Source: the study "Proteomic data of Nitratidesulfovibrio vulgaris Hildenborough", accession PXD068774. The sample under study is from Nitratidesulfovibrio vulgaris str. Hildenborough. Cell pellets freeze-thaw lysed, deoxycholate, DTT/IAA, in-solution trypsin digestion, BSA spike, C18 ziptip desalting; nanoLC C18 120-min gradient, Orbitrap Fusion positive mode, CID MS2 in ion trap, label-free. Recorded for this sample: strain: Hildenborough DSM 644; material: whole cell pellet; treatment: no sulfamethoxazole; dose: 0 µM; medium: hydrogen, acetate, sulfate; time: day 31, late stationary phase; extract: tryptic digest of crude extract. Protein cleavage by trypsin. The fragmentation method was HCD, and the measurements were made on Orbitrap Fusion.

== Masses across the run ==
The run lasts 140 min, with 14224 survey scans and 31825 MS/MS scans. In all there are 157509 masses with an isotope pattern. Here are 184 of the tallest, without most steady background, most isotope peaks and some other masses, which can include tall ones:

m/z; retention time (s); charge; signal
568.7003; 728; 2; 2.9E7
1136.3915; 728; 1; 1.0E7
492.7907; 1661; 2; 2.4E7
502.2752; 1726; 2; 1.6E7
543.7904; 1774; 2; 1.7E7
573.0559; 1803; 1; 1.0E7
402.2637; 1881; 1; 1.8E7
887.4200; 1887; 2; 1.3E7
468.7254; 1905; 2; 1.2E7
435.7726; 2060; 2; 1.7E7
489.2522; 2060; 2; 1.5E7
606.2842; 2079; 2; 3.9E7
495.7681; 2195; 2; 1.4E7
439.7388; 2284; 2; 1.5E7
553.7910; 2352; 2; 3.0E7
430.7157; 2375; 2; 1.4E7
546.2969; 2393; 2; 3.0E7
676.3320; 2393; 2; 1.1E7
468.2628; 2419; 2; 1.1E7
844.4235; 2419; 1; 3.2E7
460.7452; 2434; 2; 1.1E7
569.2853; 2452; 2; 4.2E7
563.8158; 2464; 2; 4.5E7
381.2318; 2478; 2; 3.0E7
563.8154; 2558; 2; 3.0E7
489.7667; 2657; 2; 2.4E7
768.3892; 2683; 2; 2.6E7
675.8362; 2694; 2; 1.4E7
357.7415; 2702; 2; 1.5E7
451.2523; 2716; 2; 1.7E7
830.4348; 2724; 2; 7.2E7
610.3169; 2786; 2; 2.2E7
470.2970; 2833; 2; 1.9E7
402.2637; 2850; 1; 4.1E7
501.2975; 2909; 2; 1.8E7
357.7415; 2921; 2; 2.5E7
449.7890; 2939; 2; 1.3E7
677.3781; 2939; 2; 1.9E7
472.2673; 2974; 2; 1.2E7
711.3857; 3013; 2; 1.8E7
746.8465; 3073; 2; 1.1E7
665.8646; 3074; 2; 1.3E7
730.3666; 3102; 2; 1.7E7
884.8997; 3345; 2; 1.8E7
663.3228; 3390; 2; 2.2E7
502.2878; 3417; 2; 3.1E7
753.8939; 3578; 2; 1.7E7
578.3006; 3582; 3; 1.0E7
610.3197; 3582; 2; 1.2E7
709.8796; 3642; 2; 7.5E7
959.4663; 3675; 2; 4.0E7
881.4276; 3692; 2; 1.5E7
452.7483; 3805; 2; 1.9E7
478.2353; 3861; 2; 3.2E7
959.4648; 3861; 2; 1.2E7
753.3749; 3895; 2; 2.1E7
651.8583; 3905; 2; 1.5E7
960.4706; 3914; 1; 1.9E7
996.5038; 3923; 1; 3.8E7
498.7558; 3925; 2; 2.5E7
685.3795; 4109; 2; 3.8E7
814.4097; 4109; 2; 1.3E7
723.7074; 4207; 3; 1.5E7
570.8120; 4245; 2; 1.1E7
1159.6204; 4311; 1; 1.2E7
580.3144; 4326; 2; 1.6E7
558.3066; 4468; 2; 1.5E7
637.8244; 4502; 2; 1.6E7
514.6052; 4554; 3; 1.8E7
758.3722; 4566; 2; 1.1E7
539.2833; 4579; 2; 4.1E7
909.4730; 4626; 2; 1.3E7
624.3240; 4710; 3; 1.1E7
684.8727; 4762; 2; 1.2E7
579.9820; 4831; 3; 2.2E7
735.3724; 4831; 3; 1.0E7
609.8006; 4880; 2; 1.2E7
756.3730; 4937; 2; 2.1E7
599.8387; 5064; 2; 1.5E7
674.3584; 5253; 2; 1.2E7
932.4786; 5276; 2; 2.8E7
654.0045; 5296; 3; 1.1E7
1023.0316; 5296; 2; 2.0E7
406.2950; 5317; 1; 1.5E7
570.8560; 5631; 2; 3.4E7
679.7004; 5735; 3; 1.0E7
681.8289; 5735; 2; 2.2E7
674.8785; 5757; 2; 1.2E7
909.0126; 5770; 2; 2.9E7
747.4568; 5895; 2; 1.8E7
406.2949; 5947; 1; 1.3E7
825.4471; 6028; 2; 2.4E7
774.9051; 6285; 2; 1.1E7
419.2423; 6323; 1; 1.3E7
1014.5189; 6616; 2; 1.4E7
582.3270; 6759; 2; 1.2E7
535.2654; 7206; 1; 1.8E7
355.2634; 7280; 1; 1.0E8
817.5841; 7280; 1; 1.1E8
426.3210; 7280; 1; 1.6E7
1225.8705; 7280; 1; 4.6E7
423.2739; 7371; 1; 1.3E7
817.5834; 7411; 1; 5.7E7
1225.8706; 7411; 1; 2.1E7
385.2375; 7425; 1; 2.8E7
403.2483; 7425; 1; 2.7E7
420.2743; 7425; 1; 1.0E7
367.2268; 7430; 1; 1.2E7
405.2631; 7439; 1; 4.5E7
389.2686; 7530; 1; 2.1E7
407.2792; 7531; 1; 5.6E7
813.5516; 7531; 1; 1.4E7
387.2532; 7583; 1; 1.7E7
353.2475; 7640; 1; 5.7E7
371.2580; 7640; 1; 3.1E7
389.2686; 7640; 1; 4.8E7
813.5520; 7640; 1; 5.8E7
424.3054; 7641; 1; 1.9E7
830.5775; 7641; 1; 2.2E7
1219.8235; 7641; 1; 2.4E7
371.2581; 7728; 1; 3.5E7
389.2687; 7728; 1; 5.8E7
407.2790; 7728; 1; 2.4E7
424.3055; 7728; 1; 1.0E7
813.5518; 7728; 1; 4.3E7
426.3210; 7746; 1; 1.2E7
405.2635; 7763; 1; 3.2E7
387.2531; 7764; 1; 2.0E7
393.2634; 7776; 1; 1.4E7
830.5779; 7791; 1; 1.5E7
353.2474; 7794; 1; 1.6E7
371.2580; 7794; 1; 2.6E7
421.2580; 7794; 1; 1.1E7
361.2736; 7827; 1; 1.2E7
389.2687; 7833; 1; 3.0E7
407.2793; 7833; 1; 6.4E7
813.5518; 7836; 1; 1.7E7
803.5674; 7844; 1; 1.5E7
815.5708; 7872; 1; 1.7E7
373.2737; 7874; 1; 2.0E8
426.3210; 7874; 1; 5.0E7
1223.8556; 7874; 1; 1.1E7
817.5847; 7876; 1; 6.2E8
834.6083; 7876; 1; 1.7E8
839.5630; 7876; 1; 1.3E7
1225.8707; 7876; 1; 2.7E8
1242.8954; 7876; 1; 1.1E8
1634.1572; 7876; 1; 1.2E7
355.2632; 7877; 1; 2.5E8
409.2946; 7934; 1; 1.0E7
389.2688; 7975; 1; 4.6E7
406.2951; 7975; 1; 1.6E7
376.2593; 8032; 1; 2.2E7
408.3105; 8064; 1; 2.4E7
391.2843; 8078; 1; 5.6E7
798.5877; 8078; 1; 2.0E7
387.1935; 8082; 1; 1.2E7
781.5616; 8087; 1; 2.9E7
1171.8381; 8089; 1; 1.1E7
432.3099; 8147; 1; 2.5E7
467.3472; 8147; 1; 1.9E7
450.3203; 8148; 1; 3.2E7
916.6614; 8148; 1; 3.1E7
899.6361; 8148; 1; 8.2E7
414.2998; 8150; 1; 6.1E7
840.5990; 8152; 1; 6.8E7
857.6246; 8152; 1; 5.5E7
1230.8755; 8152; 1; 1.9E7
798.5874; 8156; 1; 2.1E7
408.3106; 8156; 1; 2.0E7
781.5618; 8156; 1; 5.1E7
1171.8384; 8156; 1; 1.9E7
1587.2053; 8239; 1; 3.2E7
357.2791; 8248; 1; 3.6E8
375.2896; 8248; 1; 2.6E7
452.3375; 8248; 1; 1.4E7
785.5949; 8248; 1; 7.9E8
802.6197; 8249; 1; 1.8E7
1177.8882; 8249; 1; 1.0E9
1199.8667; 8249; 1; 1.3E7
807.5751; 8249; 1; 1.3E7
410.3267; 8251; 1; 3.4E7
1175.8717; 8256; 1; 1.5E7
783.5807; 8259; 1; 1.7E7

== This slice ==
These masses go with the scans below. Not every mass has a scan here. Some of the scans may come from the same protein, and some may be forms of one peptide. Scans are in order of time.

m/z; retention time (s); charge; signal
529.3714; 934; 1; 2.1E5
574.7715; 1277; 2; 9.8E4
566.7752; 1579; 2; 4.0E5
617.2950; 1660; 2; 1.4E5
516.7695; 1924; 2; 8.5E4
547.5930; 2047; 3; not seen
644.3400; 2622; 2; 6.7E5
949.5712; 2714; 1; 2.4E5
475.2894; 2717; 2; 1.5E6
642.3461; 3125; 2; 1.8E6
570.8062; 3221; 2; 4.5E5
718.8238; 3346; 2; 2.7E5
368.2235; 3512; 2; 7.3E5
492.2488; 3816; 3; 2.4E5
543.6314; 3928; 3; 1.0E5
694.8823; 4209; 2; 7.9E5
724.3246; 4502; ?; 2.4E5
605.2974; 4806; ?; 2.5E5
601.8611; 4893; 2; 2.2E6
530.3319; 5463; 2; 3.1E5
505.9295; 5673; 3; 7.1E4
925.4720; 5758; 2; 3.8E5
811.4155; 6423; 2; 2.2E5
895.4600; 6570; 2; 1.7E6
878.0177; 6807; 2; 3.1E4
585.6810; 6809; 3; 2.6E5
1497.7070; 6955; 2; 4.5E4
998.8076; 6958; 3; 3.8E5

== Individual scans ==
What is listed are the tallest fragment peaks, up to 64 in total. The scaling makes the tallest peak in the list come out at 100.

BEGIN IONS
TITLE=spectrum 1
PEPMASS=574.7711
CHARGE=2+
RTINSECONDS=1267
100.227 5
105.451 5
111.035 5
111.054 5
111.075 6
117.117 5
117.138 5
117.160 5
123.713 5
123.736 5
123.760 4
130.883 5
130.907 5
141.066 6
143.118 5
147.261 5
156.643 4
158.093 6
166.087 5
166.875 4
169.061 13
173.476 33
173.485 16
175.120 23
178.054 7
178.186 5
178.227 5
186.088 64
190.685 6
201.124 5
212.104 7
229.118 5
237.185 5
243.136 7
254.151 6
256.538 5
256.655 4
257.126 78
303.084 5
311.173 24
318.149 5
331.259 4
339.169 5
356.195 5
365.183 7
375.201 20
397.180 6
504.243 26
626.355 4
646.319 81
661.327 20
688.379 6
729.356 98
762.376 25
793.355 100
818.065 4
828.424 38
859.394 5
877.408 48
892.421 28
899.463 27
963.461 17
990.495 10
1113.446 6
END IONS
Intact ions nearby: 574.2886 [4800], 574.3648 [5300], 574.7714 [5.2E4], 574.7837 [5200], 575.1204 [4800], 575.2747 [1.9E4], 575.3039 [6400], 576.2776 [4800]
Peptide candidates:
  ANAVM[Oxidation]AAEAER: 99%
From: UPF0324 membrane protein DVU_0943 (DVU_0943, Q72DI6)
Peak labels: 175.12 y1 | 375.20 y3 | 504.24 y4 | 646.32 y6 | 793.36 y7 | 397.18 y7^2+ | 892.42 y8 | 963.46 y9 | 186.09 b2 | 257.13 b3 | 356.20 b4 | 729.36 y7-CH4SO | 365.18 y7-CH4SO^2+ | 828.42 y8-CH4SO | 899.46 y9-CH4SO | 169.06 b2-NH3 | 339.17 b4-NH3 | 158.09 a2 | 318.15 internal AVM[Oxidation]

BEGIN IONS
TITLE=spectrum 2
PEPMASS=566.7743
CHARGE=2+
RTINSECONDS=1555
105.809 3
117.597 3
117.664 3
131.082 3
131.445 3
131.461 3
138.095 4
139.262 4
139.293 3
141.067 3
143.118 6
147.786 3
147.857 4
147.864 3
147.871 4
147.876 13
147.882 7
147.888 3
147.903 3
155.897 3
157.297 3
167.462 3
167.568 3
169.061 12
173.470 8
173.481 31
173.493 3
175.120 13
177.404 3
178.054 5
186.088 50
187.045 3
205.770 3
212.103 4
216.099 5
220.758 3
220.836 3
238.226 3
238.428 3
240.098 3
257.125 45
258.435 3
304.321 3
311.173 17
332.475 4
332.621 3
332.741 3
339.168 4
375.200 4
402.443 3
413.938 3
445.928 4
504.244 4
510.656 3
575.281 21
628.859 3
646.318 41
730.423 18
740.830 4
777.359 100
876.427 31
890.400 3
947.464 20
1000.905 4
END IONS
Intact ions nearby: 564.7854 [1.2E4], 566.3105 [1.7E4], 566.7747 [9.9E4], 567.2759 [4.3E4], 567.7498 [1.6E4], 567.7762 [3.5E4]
Compared with scan 1, this peptide measures about 15.99 Da lighter. The peaks in common include scan 1's b2, b3, y1, y3, y4 and y6. Shifted by that mass: scan 1's y7 to 777.36, y8 to 876.43, y9 to 947.46.
Peptide candidates:
  ANAVMAAEAER: 99%
From: UPF0324 membrane protein DVU_0943 (DVU_0943, Q72DI6)
Peak labels: 175.12 y1 | 375.20 y3 | 504.24 y4 | 575.28 y5 | 646.32 y6 | 777.36 y7 | 876.43 y8 | 947.46 y9 | 186.09 b2 | 257.13 b3 | 169.06 b2-NH3 | 240.10 b3-NH3 | 339.17 b4-NH3

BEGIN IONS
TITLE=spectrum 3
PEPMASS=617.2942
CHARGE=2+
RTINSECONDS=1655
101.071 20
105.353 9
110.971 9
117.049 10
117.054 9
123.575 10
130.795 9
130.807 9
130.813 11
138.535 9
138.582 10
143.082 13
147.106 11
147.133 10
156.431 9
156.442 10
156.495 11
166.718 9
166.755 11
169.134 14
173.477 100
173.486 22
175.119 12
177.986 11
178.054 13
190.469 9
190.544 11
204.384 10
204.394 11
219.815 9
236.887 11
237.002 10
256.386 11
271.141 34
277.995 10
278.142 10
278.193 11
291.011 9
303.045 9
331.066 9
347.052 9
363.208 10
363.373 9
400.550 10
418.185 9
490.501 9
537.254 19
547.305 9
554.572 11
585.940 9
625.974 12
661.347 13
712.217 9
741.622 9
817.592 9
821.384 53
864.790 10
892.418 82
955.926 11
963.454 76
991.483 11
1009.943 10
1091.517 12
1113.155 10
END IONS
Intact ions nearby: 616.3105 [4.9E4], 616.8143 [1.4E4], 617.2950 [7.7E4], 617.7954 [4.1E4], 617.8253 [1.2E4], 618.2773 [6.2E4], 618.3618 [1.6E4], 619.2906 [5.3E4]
Peptide candidates:
  AAQAAC[Carbamidomethyl]NC[Carbamidomethyl]VLR: 99%
From: Acetylglutamate kinase (argB, Q72C18)
Peak labels: 175.12 y1 | 547.31 y4 | 661.35 y5 | 821.38 y6 | 892.42 y7 | 963.45 y8 | 1091.52 y9 | 143.08 b2 | 271.14 b3 | 101.07 imm(Q)

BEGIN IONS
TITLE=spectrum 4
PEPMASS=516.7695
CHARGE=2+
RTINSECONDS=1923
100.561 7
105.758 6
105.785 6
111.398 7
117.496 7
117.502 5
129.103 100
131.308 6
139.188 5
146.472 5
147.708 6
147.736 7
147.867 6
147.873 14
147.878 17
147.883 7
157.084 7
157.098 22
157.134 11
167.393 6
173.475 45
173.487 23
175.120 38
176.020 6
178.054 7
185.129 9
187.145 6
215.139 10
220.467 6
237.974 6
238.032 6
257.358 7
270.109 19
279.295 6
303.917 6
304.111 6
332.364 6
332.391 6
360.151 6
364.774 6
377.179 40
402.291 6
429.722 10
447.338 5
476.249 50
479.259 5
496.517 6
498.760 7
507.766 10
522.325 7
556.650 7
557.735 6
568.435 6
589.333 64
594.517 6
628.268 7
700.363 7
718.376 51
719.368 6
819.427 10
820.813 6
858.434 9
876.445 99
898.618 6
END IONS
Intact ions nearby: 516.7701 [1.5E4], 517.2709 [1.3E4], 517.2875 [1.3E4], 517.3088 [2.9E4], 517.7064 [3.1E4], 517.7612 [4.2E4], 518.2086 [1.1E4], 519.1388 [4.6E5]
Peptide candidates:
  GVGTEIVSDR: 99%
From: Acetylglutamate kinase (argB, Q72C18)
Peak labels: 175.12 y1 | 377.18 y3 | 476.25 y4 | 589.33 y5 | 718.38 y6 | 819.43 y7 | 876.45 y8 | 157.10 b2 | 360.15 y3-NH3 | 700.36 y6-H2O | 429.72 y8-H2O^2+ | 479.26 y9-H2O^2+ | 129.10 a2 | 507.77 prec-H2O^2+

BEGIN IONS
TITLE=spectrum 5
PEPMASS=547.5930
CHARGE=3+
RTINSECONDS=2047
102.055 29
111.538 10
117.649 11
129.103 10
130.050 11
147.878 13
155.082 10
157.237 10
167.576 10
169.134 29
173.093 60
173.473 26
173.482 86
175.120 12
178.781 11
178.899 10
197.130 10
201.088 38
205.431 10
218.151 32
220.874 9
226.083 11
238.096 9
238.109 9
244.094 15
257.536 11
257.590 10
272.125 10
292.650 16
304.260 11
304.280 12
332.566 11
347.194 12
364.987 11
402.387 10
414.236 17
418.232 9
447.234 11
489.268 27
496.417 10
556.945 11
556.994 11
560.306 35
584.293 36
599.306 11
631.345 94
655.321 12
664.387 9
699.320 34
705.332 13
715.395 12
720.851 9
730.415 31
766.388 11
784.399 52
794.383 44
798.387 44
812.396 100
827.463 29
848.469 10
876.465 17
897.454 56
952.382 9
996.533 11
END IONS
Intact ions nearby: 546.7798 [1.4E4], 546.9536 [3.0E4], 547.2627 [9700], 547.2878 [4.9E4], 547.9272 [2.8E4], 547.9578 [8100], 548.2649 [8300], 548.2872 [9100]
Peptide candidates:
  AENESNVVVDHGQSR: 99%
From: UPF0324 membrane protein DVU_0943 (DVU_0943, Q72DI6)
Peak labels: 175.12 y1 | 447.23 y4 | 584.29 y5 | 292.65 y5^2+ | 699.32 y6 | 798.39 y7 | 897.45 y8 | 996.53 y9 | 599.31 y11^2+ | 720.85 y13^2+ | 201.09 b2 | 173.09 a2 | 102.06 imm(E)
Looks chimeric with: EAPRAESAPVAAAAEAK, 3+, precursor 546.95. Ions: 218.15 y2 | 347.19 y3 | 418.23 y4 | 489.27 y5 | 560.31 y6 | 631.35 y7 | 730.42 y8 | 812.40 b8 | 827.46 y9

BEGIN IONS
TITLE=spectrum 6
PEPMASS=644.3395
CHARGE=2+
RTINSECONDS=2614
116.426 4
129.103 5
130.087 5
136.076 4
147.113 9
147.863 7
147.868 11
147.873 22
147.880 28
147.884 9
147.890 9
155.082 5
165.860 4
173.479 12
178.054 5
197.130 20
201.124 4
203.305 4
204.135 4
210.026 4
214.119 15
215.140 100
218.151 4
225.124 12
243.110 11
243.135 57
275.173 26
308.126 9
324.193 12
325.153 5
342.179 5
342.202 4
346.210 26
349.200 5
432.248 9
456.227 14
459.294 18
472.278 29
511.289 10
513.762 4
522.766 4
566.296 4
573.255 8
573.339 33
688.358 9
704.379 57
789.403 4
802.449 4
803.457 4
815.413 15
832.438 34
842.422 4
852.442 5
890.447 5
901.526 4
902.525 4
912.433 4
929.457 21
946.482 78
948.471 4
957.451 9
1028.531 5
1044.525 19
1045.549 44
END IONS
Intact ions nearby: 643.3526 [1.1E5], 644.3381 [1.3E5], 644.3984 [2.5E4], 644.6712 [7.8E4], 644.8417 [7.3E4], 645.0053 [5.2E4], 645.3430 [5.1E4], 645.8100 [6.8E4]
Peptide candidates:
  EIVNQMNLAGAK: 99%
From: Acetylglutamate kinase (argB, Q72C18)
Peak labels: 147.11 y1 | 218.15 y2 | 275.17 y3 | 346.21 y4 | 459.29 y5 | 573.34 y6 | 704.38 y7 | 832.44 y8 | 946.48 y9 | 1045.55 y10 | 243.14 b2 | 342.20 b3 | 129.10 y1-H2O | 130.09 y1-NH3 | 201.12 y2-NH3 | 815.41 y8-NH3 | 929.46 y9-NH3 | 1028.53 y10-NH3 | 225.12 b2-H2O | 324.19 b3-H2O | 566.30 b5-H2O | 215.14 a2 | 214.12 internal VN | 243.11 internal NQ | 342.18 internal VNQ

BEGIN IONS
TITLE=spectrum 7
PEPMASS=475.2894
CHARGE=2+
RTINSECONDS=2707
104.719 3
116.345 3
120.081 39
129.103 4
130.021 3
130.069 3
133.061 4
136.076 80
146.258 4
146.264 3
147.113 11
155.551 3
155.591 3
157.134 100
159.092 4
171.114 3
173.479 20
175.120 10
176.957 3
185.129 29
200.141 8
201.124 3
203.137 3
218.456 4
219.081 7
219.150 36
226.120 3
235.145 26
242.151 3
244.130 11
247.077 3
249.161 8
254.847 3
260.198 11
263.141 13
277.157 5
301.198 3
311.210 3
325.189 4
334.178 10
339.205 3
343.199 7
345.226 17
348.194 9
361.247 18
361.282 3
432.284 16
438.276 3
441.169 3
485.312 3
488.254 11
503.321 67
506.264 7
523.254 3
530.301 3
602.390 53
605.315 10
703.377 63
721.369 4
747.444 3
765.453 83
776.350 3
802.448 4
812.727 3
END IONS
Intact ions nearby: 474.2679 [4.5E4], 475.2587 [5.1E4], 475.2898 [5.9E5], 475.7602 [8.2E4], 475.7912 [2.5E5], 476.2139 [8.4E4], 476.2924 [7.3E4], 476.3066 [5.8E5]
Peptide candidates:
  ALYVAATIK: 99%
From: UPF0324 membrane protein DVU_0943 (DVU_0943, Q72DI6) (or a close relative)
Peak labels: 147.11 y1 | 260.20 y2 | 361.25 y3 | 432.28 y4 | 503.32 y5 | 602.39 y6 | 765.45 y7 | 185.13 b2 | 348.19 b3 | 129.10 y1-H2O | 485.31 y5-H2O | 747.44 y7-H2O | 157.13 a2 | 171.11 internal VA | 226.12 internal AAT-H2O | 235.15 internal YV-CO | 242.15 internal VAA | 244.13 internal AAT | 249.16 internal LY-CO | 263.14 internal YV | 277.16 internal LY | 334.18 internal YVA | 343.20 internal VAAT | 136.08 imm(Y)

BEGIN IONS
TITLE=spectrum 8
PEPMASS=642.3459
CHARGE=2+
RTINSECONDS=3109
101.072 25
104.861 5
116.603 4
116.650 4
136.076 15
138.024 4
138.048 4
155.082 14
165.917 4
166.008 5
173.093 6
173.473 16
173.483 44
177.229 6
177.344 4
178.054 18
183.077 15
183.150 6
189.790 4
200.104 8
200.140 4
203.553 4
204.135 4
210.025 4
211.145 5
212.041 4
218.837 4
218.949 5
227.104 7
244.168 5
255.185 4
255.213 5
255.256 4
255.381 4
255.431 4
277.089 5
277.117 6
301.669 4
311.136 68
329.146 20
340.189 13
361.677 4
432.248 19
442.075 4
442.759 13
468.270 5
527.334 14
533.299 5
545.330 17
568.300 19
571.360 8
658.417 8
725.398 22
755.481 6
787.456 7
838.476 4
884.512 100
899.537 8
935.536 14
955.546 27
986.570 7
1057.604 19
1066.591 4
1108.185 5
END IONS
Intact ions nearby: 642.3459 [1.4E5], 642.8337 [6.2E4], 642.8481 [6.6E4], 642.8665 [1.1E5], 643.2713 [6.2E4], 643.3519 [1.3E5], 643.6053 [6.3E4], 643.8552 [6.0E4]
Peptide candidates:
  EAQAPEIIDLGK: 99%
From: Acetylglutamate kinase (argB, Q72C18)
Peak labels: 204.14 y2 | 432.25 y4 | 545.33 y5 | 658.42 y6 | 787.46 y7 | 884.51 y8 | 442.76 y8^2+ | 955.55 y9 | 329.15 b3 | 1066.59 y10-NH3 | 533.30 y10-H2O^2+ | 183.08 b2-H2O | 311.14 b3-H2O | 173.09 a2 | 200.10 internal AQ | 227.10 internal PE | 340.19 internal PEI | 568.30 internal PEIID | 101.07 imm(Q)

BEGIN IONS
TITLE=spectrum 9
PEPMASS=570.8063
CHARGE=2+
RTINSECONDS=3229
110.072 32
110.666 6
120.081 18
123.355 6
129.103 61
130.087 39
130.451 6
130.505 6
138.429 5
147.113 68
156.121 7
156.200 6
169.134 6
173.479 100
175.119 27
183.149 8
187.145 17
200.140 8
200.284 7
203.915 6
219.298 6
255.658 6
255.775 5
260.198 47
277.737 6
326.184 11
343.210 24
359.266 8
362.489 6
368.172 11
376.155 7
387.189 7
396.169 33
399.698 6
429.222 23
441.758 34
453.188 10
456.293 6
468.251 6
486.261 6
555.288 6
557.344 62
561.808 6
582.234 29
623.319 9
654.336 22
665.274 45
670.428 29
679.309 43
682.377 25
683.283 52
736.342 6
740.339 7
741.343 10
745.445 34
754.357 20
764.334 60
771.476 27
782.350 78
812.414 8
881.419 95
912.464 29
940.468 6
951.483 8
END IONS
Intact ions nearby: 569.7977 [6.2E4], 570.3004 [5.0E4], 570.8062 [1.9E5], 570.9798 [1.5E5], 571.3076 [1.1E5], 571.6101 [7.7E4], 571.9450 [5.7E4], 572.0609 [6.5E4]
Peptide candidates:
  [Gln->pyro-Glu]-QFHGETVVIK: 99%
From: Acetylglutamate kinase (argB, Q72C18)
Peak labels: 147.11 y1 | 260.20 y2 | 359.27 y3 | 745.45 y7 | 441.76 y8^2+ | 396.17 b3 | 453.19 b4 | 582.23 b5 | 683.28 b6 | 782.35 b7 | 881.42 b8 | 129.10 y1-H2O | 130.09 y1-NH3 | 665.27 b6-H2O | 764.33 b7-H2O | 368.17 a3 | 754.36 a7 | 561.81 prec-H2O^2+ | 387.19 internal GETV | 110.07 imm(H) | 120.08 imm(F)

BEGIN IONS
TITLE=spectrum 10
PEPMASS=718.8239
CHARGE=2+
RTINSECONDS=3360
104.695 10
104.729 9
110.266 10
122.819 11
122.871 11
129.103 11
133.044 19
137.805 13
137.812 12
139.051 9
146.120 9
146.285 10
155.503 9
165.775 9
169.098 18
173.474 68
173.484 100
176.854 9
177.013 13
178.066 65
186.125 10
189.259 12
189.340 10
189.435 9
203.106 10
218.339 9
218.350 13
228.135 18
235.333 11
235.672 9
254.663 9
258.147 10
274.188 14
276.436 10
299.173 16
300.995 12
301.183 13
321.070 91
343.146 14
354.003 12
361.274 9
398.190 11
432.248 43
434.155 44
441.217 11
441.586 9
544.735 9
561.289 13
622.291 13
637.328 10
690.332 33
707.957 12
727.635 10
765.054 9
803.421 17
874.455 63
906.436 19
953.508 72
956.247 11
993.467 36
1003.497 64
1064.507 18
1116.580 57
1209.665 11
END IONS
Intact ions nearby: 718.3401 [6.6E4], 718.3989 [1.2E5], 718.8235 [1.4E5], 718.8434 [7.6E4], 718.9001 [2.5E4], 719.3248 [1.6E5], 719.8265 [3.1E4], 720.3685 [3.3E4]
Peptide candidates:
  C[Carbamidomethyl]C[Carbamidomethyl]LEALEEGVEK: 99%
From: Acetylglutamate kinase (argB, Q72C18)
Peak labels: 432.25 y4 | 561.29 y5 | 690.33 y6 | 803.42 y7 | 874.46 y8 | 1003.50 y9 | 1116.58 y10 | 321.07 b2 | 434.16 b3 | 129.10 y1-H2O | 258.15 y2-H2O | 133.04 a1

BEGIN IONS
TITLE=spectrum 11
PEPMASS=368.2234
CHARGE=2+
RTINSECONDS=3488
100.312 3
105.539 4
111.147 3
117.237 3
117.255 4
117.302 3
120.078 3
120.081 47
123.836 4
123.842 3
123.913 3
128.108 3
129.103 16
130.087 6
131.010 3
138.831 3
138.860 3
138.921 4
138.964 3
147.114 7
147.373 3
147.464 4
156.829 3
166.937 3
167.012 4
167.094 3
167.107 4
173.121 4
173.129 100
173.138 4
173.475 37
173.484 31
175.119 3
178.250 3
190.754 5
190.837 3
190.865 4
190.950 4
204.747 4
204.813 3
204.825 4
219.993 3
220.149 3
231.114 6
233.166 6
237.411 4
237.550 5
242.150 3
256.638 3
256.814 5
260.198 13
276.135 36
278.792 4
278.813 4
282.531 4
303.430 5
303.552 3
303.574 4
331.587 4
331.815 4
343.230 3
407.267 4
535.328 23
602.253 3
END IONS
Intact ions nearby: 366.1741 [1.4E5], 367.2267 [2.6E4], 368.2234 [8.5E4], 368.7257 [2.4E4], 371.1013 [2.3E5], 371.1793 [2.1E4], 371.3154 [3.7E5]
Peptide candidates:
  SIGAFLK: 45%
From: UPF0324 membrane protein DVU_0943 (DVU_0943, Q72DI6), if the peptide is right
Peak labels: 147.11 y1 | 260.20 y2 | 407.27 y3 | 535.33 y5 | 129.10 y1-H2O | 130.09 y1-NH3 | 173.13 a2 | 242.15 internal IGA | 276.14 internal GAF | 120.08 imm(F)

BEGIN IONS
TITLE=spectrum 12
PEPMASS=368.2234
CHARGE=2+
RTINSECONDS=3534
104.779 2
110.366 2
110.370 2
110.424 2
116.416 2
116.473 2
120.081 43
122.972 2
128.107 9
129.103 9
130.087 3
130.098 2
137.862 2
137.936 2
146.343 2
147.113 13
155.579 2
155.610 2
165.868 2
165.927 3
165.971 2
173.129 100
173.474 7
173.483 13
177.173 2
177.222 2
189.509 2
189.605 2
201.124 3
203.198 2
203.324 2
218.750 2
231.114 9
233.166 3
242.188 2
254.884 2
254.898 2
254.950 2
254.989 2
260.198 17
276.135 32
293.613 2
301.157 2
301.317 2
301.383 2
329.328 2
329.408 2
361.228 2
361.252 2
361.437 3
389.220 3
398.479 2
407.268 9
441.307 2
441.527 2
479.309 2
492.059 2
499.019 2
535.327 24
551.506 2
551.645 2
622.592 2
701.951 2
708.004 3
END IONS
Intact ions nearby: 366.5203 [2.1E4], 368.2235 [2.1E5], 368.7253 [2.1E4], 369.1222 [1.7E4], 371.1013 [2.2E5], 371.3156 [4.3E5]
Peptide candidates:
  SIGAFLK: 40%
From: UPF0324 membrane protein DVU_0943 (DVU_0943, Q72DI6), if the peptide is right
Peak labels: 147.11 y1 | 260.20 y2 | 407.27 y3 | 535.33 y5 | 201.12 b2 | 129.10 y1-H2O | 130.09 y1-NH3 | 242.19 y2-H2O | 173.13 a2 | 276.14 internal GAF | 389.22 internal IGAF | 120.08 imm(F)

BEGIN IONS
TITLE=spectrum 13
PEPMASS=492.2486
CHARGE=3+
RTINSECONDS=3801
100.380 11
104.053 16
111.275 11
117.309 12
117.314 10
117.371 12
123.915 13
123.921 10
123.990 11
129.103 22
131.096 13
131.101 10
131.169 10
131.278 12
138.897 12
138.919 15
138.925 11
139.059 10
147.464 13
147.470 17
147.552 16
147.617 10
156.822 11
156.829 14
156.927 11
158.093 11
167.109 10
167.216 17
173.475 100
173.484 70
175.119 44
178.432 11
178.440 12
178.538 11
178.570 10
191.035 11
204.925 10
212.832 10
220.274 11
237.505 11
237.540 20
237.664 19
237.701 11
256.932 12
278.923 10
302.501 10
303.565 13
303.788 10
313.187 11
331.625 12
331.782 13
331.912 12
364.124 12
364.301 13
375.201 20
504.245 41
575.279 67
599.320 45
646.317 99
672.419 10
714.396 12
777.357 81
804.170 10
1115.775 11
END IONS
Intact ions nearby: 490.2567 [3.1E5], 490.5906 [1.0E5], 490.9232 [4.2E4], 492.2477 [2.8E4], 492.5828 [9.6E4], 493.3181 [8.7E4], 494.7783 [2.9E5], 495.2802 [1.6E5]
Compared with scan 2, the neutral mass is about 342.19 Da heavier. The peaks in common include scan 2's y1, y3, y4, y5, y6 and y7. Shifted by that mass: that scan's b3 to 599.32 (b6 here).
Peptide candidates:
  VDKANAVMAAEAER: 99%
From: UPF0324 membrane protein DVU_0943 (DVU_0943, Q72DI6)
Peak labels: 175.12 y1 | 375.20 y3 | 504.25 y4 | 575.28 y5 | 646.32 y6 | 777.36 y7 | 599.32 b6 | 158.09 y1-NH3 | 104.05 imm(M)

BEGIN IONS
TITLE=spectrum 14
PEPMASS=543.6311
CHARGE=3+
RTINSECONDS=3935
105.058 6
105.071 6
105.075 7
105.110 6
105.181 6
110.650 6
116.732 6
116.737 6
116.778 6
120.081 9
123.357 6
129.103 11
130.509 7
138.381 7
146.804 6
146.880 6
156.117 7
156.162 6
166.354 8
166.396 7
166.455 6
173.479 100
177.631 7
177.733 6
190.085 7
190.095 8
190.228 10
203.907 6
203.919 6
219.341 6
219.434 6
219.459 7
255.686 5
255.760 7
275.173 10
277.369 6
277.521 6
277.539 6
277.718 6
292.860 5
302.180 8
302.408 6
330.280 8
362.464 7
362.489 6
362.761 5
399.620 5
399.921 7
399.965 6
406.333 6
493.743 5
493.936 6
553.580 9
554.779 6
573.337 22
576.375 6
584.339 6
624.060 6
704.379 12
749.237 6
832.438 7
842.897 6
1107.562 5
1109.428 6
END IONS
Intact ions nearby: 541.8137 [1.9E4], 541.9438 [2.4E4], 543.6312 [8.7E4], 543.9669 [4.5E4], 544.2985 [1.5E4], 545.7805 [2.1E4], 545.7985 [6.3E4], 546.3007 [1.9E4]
Compared with scan 6, the neutral mass is about 341.21 Da heavier. Recurring here: that scan's y3, y6, y7 and y8. Shifted by that mass: that scan's b2 to 584.34 (b5 here).
Peptide candidates:
  VNKEIVNQMNLAGAK: 90%
From: Acetylglutamate kinase (argB, Q72C18)
Peak labels: 275.17 y3 | 573.34 y6 | 704.38 y7 | 832.44 y8 | 584.34 b5 | 129.10 y1-H2O

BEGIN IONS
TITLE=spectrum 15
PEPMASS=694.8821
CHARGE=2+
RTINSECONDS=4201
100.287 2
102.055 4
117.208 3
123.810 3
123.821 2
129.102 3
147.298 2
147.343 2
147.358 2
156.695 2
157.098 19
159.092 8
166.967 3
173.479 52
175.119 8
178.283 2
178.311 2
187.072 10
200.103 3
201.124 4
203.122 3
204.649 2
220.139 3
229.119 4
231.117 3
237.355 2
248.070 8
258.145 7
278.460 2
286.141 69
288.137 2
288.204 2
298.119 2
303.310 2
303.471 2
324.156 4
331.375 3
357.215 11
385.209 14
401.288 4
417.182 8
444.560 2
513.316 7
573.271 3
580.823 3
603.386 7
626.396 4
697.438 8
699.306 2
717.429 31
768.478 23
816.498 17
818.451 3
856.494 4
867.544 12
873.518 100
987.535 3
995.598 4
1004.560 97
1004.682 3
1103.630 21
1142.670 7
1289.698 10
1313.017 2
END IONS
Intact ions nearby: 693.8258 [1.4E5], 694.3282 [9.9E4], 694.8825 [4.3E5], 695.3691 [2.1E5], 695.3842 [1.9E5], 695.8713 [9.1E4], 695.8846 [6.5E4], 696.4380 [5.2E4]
Peptide candidates:
  VGEVMGVNTTLLR: 99%
From: Acetylglutamate kinase (argB, Q72C18)
Peak labels: 175.12 y1 | 288.20 y2 | 401.29 y3 | 603.39 y5 | 717.43 y6 | 816.50 y7 | 873.52 y8 | 1004.56 y9 | 1103.63 y10 | 1289.70 y12 | 157.10 b2 | 286.14 b3 | 385.21 b4 | 573.27 b6 | 856.49 y8-NH3 | 987.54 y9-NH3 | 129.10 a2 | 258.15 a3 | 357.22 a4 | 187.07 internal GE | 201.12 internal EV-CO | 203.12 internal VM-CO | 229.12 internal EV | 231.12 internal VM | 288.14 internal VMG | 417.18 internal GEVM | 102.06 imm(E)
Looks chimeric with: SC[Carbamidomethyl]FQVAALPLGAR, 2+, precursor 695.37. Ions: 248.07 b2 | 513.32 y5 | 697.44 y7 | 768.48 y8 | 867.54 y9 | 995.60 y10 | 1142.67 y11

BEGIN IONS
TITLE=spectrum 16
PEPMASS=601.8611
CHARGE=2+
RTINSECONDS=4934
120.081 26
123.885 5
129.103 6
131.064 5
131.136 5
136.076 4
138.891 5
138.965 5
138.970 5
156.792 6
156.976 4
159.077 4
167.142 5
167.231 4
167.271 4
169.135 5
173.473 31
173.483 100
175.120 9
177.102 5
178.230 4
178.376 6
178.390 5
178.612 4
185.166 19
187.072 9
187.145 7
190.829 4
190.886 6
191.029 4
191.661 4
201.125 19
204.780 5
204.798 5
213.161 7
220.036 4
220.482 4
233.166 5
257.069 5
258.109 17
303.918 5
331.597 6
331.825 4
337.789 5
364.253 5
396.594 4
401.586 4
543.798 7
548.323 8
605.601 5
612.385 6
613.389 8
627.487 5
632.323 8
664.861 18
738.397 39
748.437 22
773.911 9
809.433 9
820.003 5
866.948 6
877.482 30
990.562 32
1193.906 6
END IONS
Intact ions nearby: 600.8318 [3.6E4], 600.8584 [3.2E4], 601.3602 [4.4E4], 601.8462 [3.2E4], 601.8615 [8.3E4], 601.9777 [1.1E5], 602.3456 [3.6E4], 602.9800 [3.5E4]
Peptide candidates:
  VLIESLPYLR: 99%
From: Acetylglutamate kinase (argB, Q72C18)
Peak labels: 175.12 y1 | 548.32 y4 | 748.44 y6 | 877.48 y7 | 990.56 y8 | 213.16 b2 | 185.17 a2 | 136.08 imm(Y)

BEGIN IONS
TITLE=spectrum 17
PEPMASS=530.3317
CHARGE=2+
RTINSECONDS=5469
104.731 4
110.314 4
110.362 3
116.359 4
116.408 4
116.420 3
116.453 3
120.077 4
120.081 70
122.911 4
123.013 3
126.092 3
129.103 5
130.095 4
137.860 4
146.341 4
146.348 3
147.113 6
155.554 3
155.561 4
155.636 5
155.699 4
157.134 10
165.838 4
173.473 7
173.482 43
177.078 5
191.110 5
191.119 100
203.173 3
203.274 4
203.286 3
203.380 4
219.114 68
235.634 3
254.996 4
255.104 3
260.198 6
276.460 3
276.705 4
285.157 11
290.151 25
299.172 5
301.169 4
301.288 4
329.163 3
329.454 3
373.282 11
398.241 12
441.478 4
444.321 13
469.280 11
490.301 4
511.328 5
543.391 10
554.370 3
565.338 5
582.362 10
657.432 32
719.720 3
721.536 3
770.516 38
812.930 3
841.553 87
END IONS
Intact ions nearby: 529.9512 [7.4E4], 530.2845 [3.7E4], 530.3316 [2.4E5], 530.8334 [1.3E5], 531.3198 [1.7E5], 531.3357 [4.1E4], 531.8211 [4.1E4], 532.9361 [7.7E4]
Peptide candidates:
  AFALNVALLK: 99%
From: Acetylglutamate kinase (argB, Q72C18)
Peak labels: 147.11 y1 | 260.20 y2 | 373.28 y3 | 444.32 y4 | 543.39 y5 | 657.43 y6 | 770.52 y7 | 841.55 y8 | 219.11 b2 | 290.15 b3 | 129.10 y1-H2O | 191.12 a2 | 285.16 internal NVA | 299.17 internal ALN | 398.24 internal ALNV | 120.08 imm(F)

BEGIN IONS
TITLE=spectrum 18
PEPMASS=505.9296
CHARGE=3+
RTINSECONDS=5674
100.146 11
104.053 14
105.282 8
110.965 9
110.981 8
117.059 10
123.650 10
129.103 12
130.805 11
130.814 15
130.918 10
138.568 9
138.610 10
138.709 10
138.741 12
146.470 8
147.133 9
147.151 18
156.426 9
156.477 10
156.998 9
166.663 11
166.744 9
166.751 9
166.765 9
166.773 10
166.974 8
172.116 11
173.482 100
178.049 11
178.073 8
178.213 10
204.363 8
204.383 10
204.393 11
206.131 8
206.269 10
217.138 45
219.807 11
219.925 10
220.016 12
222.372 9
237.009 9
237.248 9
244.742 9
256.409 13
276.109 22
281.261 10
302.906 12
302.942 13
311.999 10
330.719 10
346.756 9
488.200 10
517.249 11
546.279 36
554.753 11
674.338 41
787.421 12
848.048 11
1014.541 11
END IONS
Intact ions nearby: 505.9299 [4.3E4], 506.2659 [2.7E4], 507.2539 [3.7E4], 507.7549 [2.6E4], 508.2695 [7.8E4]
Peptide candidates:
  MLEQLNIQSHFR: 90%
From: Acetylglutamate kinase (argB, Q72C18)
Peak labels: 546.28 y4 | 674.34 y5 | 787.42 y6 | 1014.54 y8 | 217.14 a2 | 104.05 imm(M)

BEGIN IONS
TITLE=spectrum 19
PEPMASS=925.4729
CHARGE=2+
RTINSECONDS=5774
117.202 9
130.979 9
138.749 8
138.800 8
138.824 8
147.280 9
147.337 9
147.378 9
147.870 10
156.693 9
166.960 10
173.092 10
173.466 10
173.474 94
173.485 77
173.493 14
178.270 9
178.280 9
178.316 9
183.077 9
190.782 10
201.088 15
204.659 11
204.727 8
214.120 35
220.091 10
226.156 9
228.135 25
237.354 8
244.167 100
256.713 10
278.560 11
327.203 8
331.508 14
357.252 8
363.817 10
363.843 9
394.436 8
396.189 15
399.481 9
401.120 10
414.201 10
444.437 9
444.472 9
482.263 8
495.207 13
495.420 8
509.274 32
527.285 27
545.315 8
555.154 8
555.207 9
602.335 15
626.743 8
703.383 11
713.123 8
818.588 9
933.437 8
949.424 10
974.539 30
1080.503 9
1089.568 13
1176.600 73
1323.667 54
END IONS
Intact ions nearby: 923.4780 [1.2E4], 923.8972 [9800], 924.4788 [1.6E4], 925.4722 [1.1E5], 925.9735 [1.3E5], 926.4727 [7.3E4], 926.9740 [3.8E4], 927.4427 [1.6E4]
Peptide candidates:
  EAVNLFSDGTLTGGMIPK: 99%
From: Acetylglutamate kinase (argB, Q72C18)
Peak labels: 244.17 y2 | 357.25 y3 | 545.32 y5 | 602.34 y6 | 703.38 y7 | 974.54 y10 | 1089.57 y11 | 1176.60 y12 | 1323.67 y13 | 201.09 b2 | 414.20 b4 | 527.29 b5 | 933.44 b9 | 226.16 y2-H2O | 183.08 b2-H2O | 396.19 b4-H2O | 509.27 b5-H2O | 173.09 a2 | 214.12 internal VN | 228.14 internal NL | 327.20 internal VNL

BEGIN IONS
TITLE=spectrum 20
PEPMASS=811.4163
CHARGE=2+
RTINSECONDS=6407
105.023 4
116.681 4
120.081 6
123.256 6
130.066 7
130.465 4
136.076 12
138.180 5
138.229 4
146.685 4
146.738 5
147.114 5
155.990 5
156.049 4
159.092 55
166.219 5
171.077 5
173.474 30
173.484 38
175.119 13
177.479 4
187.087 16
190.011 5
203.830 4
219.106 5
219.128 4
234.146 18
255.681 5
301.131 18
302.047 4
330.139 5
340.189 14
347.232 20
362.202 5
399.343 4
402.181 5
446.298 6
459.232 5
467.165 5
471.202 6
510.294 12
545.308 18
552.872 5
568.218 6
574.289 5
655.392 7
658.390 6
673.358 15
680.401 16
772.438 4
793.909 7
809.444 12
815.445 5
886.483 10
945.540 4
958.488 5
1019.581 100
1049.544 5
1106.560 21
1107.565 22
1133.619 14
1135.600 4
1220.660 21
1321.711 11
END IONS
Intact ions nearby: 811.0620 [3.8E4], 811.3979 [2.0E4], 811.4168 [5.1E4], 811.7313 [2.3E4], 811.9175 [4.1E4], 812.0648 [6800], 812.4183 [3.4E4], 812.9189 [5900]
Peptide candidates:
  GGWTSNPLESFVLSK: 99%
From: UPF0324 membrane protein DVU_0943 (DVU_0943, Q72DI6)
Peak labels: 147.11 y1 | 234.15 y2 | 347.23 y3 | 446.30 y4 | 680.40 y6 | 809.44 y7 | 1019.58 y9 | 510.29 y9^2+ | 1133.62 y10 | 1220.66 y11 | 1321.71 y12 | 301.13 b3 | 402.18 b4 | 471.20 b5-H2O | 340.19 internal PLE | 574.29 internal PLESF | 673.36 internal PLESFV | 120.08 imm(F) | 159.09 imm(W)

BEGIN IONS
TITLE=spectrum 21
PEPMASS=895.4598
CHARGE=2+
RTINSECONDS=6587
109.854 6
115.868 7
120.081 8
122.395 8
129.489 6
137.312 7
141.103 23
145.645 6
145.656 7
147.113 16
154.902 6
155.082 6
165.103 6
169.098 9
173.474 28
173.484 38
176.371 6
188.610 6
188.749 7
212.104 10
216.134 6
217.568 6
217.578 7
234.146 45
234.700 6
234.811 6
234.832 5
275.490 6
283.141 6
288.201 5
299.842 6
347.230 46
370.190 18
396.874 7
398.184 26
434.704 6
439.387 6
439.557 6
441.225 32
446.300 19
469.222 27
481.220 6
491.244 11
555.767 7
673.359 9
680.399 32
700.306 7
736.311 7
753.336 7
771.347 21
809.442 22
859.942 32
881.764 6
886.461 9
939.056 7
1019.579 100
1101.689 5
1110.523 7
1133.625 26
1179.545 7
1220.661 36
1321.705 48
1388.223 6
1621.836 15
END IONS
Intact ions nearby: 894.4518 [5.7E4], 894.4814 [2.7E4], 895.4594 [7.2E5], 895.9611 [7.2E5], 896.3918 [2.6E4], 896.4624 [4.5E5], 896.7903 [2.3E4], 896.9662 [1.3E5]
Against scan 20, this peptide measures about 168.09 Da heavier. Recurring here: that scan's y3, y4, y6, y7, y9, y10, y11 and y12. Moved by the same mass: that scan's b3 to 469.22 (b5 here).
Peptide candidates:
  APGGWTSNPLESFVLSK: 99%
From: UPF0324 membrane protein DVU_0943 (DVU_0943, Q72DI6)
Peak labels: 147.11 y1 | 234.15 y2 | 347.23 y3 | 446.30 y4 | 680.40 y6 | 809.44 y7 | 1019.58 y9 | 1133.63 y10 | 1220.66 y11 | 1321.71 y12 | 1621.84 y15 | 859.94 y16^2+ | 169.10 b2 | 283.14 b4 | 469.22 b5 | 771.35 b8 | 1110.52 b11 | 216.13 y2-H2O | 753.34 b8-H2O | 1179.55 b12-H2O | 141.10 a2 | 441.23 a5 | 886.46 prec-H2O^2+ | 155.08 internal PG | 212.10 internal NP | 398.18 internal PGGW | 673.36 internal PLESFV | 120.08 imm(F)

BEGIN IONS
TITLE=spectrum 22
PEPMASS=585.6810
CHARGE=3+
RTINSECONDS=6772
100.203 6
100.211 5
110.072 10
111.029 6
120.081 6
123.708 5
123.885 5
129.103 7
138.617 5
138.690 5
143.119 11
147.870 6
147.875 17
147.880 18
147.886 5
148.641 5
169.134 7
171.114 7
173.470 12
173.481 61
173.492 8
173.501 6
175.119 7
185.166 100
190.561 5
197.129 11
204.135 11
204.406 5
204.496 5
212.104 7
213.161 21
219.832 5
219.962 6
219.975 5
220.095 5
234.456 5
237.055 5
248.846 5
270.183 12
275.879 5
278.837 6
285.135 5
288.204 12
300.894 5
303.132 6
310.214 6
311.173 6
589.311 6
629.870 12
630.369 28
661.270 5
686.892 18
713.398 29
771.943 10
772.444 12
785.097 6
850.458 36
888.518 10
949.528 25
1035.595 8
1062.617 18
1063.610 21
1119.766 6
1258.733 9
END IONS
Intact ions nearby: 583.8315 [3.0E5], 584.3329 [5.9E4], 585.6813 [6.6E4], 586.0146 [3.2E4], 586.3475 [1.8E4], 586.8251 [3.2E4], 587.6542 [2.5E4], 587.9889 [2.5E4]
Peptide candidates:
  LVGINPVIVHGGGPQIGK: 99%
From: Acetylglutamate kinase (argB, Q72C18)
Peak labels: 204.14 y2 | 713.40 y8 | 850.46 y9 | 949.53 y10 | 1062.62 y11 | 1258.73 y13 | 629.87 y13^2+ | 686.89 y14^2+ | 771.94 y16^2+ | 213.16 b2 | 270.18 b3 | 129.10 y1-H2O | 185.17 a2 | 143.12 internal GI-CO | 169.13 internal PV-CO | 171.11 internal GI | 197.13 internal PV | 212.10 internal NP | 310.21 internal PVI | 311.17 internal NPV | 110.07 imm(H) | 772.44 y16^2+ M+1

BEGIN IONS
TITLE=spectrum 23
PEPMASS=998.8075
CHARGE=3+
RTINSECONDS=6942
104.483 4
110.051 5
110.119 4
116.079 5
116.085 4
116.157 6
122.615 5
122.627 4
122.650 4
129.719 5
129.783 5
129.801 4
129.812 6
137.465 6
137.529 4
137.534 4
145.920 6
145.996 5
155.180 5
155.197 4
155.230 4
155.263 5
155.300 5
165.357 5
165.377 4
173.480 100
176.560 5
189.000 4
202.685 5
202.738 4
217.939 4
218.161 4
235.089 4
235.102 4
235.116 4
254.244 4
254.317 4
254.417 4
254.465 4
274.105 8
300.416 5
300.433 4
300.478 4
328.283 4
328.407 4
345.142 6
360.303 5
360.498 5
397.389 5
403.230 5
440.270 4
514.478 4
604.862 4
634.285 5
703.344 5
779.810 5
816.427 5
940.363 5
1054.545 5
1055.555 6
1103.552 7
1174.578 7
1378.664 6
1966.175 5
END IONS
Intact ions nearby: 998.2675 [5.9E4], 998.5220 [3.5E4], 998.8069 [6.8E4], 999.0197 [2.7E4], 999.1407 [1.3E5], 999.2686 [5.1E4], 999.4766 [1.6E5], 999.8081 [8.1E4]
Peptide candidates:
  SDAAFAAAQVAEAAAAEAGFADTALNDAAQGK: 90%
From: UPF0324 membrane protein DVU_0943 (DVU_0943, Q72DI6)
Peak labels: 403.23 y4 | 703.34 y7 | 816.43 y8 | 1103.55 y11 | 1174.58 y12 | 1378.66 y14 | 274.11 b3 | 345.14 b4 | 634.29 b7

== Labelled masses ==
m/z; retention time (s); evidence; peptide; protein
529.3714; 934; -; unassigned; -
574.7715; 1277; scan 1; ANAVM[Oxidation]AAEAER; DVU_0943
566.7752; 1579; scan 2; ANAVMAAEAER; DVU_0943
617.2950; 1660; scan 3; AAQAAC[Carbamidomethyl]NC[Carbamidomethyl]VLR; argB
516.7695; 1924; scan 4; GVGTEIVSDR; argB
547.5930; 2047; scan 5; AENESNVVVDHGQSR; DVU_0943
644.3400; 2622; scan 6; EIVNQMNLAGAK; argB
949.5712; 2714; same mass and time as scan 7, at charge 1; ALYVAATIK; DVU_0943 (or a close relative)
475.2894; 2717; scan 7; ALYVAATIK; DVU_0943 (or a close relative)
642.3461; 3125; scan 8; EAQAPEIIDLGK; argB
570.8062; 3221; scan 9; [Gln->pyro-Glu]-QFHGETVVIK; argB
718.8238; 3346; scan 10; C[Carbamidomethyl]C[Carbamidomethyl]LEALEEGVEK; argB
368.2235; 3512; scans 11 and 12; SIGAFLK (only a guess); DVU_0943, if the peptide is right
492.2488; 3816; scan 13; VDKANAVMAAEAER; DVU_0943
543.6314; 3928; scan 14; VNKEIVNQMNLAGAK; argB
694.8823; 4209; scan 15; VGEVMGVNTTLLR; argB
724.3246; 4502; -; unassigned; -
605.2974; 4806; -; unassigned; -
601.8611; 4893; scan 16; VLIESLPYLR; argB
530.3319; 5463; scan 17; AFALNVALLK; argB
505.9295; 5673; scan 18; MLEQLNIQSHFR; argB
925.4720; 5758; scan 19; EAVNLFSDGTLTGGMIPK; argB
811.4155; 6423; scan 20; GGWTSNPLESFVLSK; DVU_0943
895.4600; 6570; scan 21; APGGWTSNPLESFVLSK; DVU_0943
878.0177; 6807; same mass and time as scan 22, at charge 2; LVGINPVIVHGGGPQIGK; argB
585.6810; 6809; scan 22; LVGINPVIVHGGGPQIGK; argB
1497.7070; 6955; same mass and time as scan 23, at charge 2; SDAAFAAAQVAEAAAAEAGFADTALNDAAQGK; DVU_0943
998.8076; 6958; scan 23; SDAAFAAAQVAEAAAAEAGFADTALNDAAQGK; DVU_0943

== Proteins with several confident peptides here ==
- Scans 1, 2, 5, 7, 13, 20, 21 and 23: 7 peptides of UPF0324 membrane protein DVU_0943 (DVU_0943, Q72DI6). These scans cover residues 2-16, 55-68, 103-119, 140-171 and 426-434 of its 579 residues. 1 of the peptides could also come from a close relative. Scans 11 and 12 may belong here too.
- Scans 3, 4, 6, 8, 9, 10, 14, 15, 16, 17, 18, 19 and 22: 13 peptides of Acetylglutamate kinase (argB, Q72C18). These scans cover residues 13-32, 46-85, 107-121, 145-169, 236-253, 256-267 and 288-308 of its 308 residues.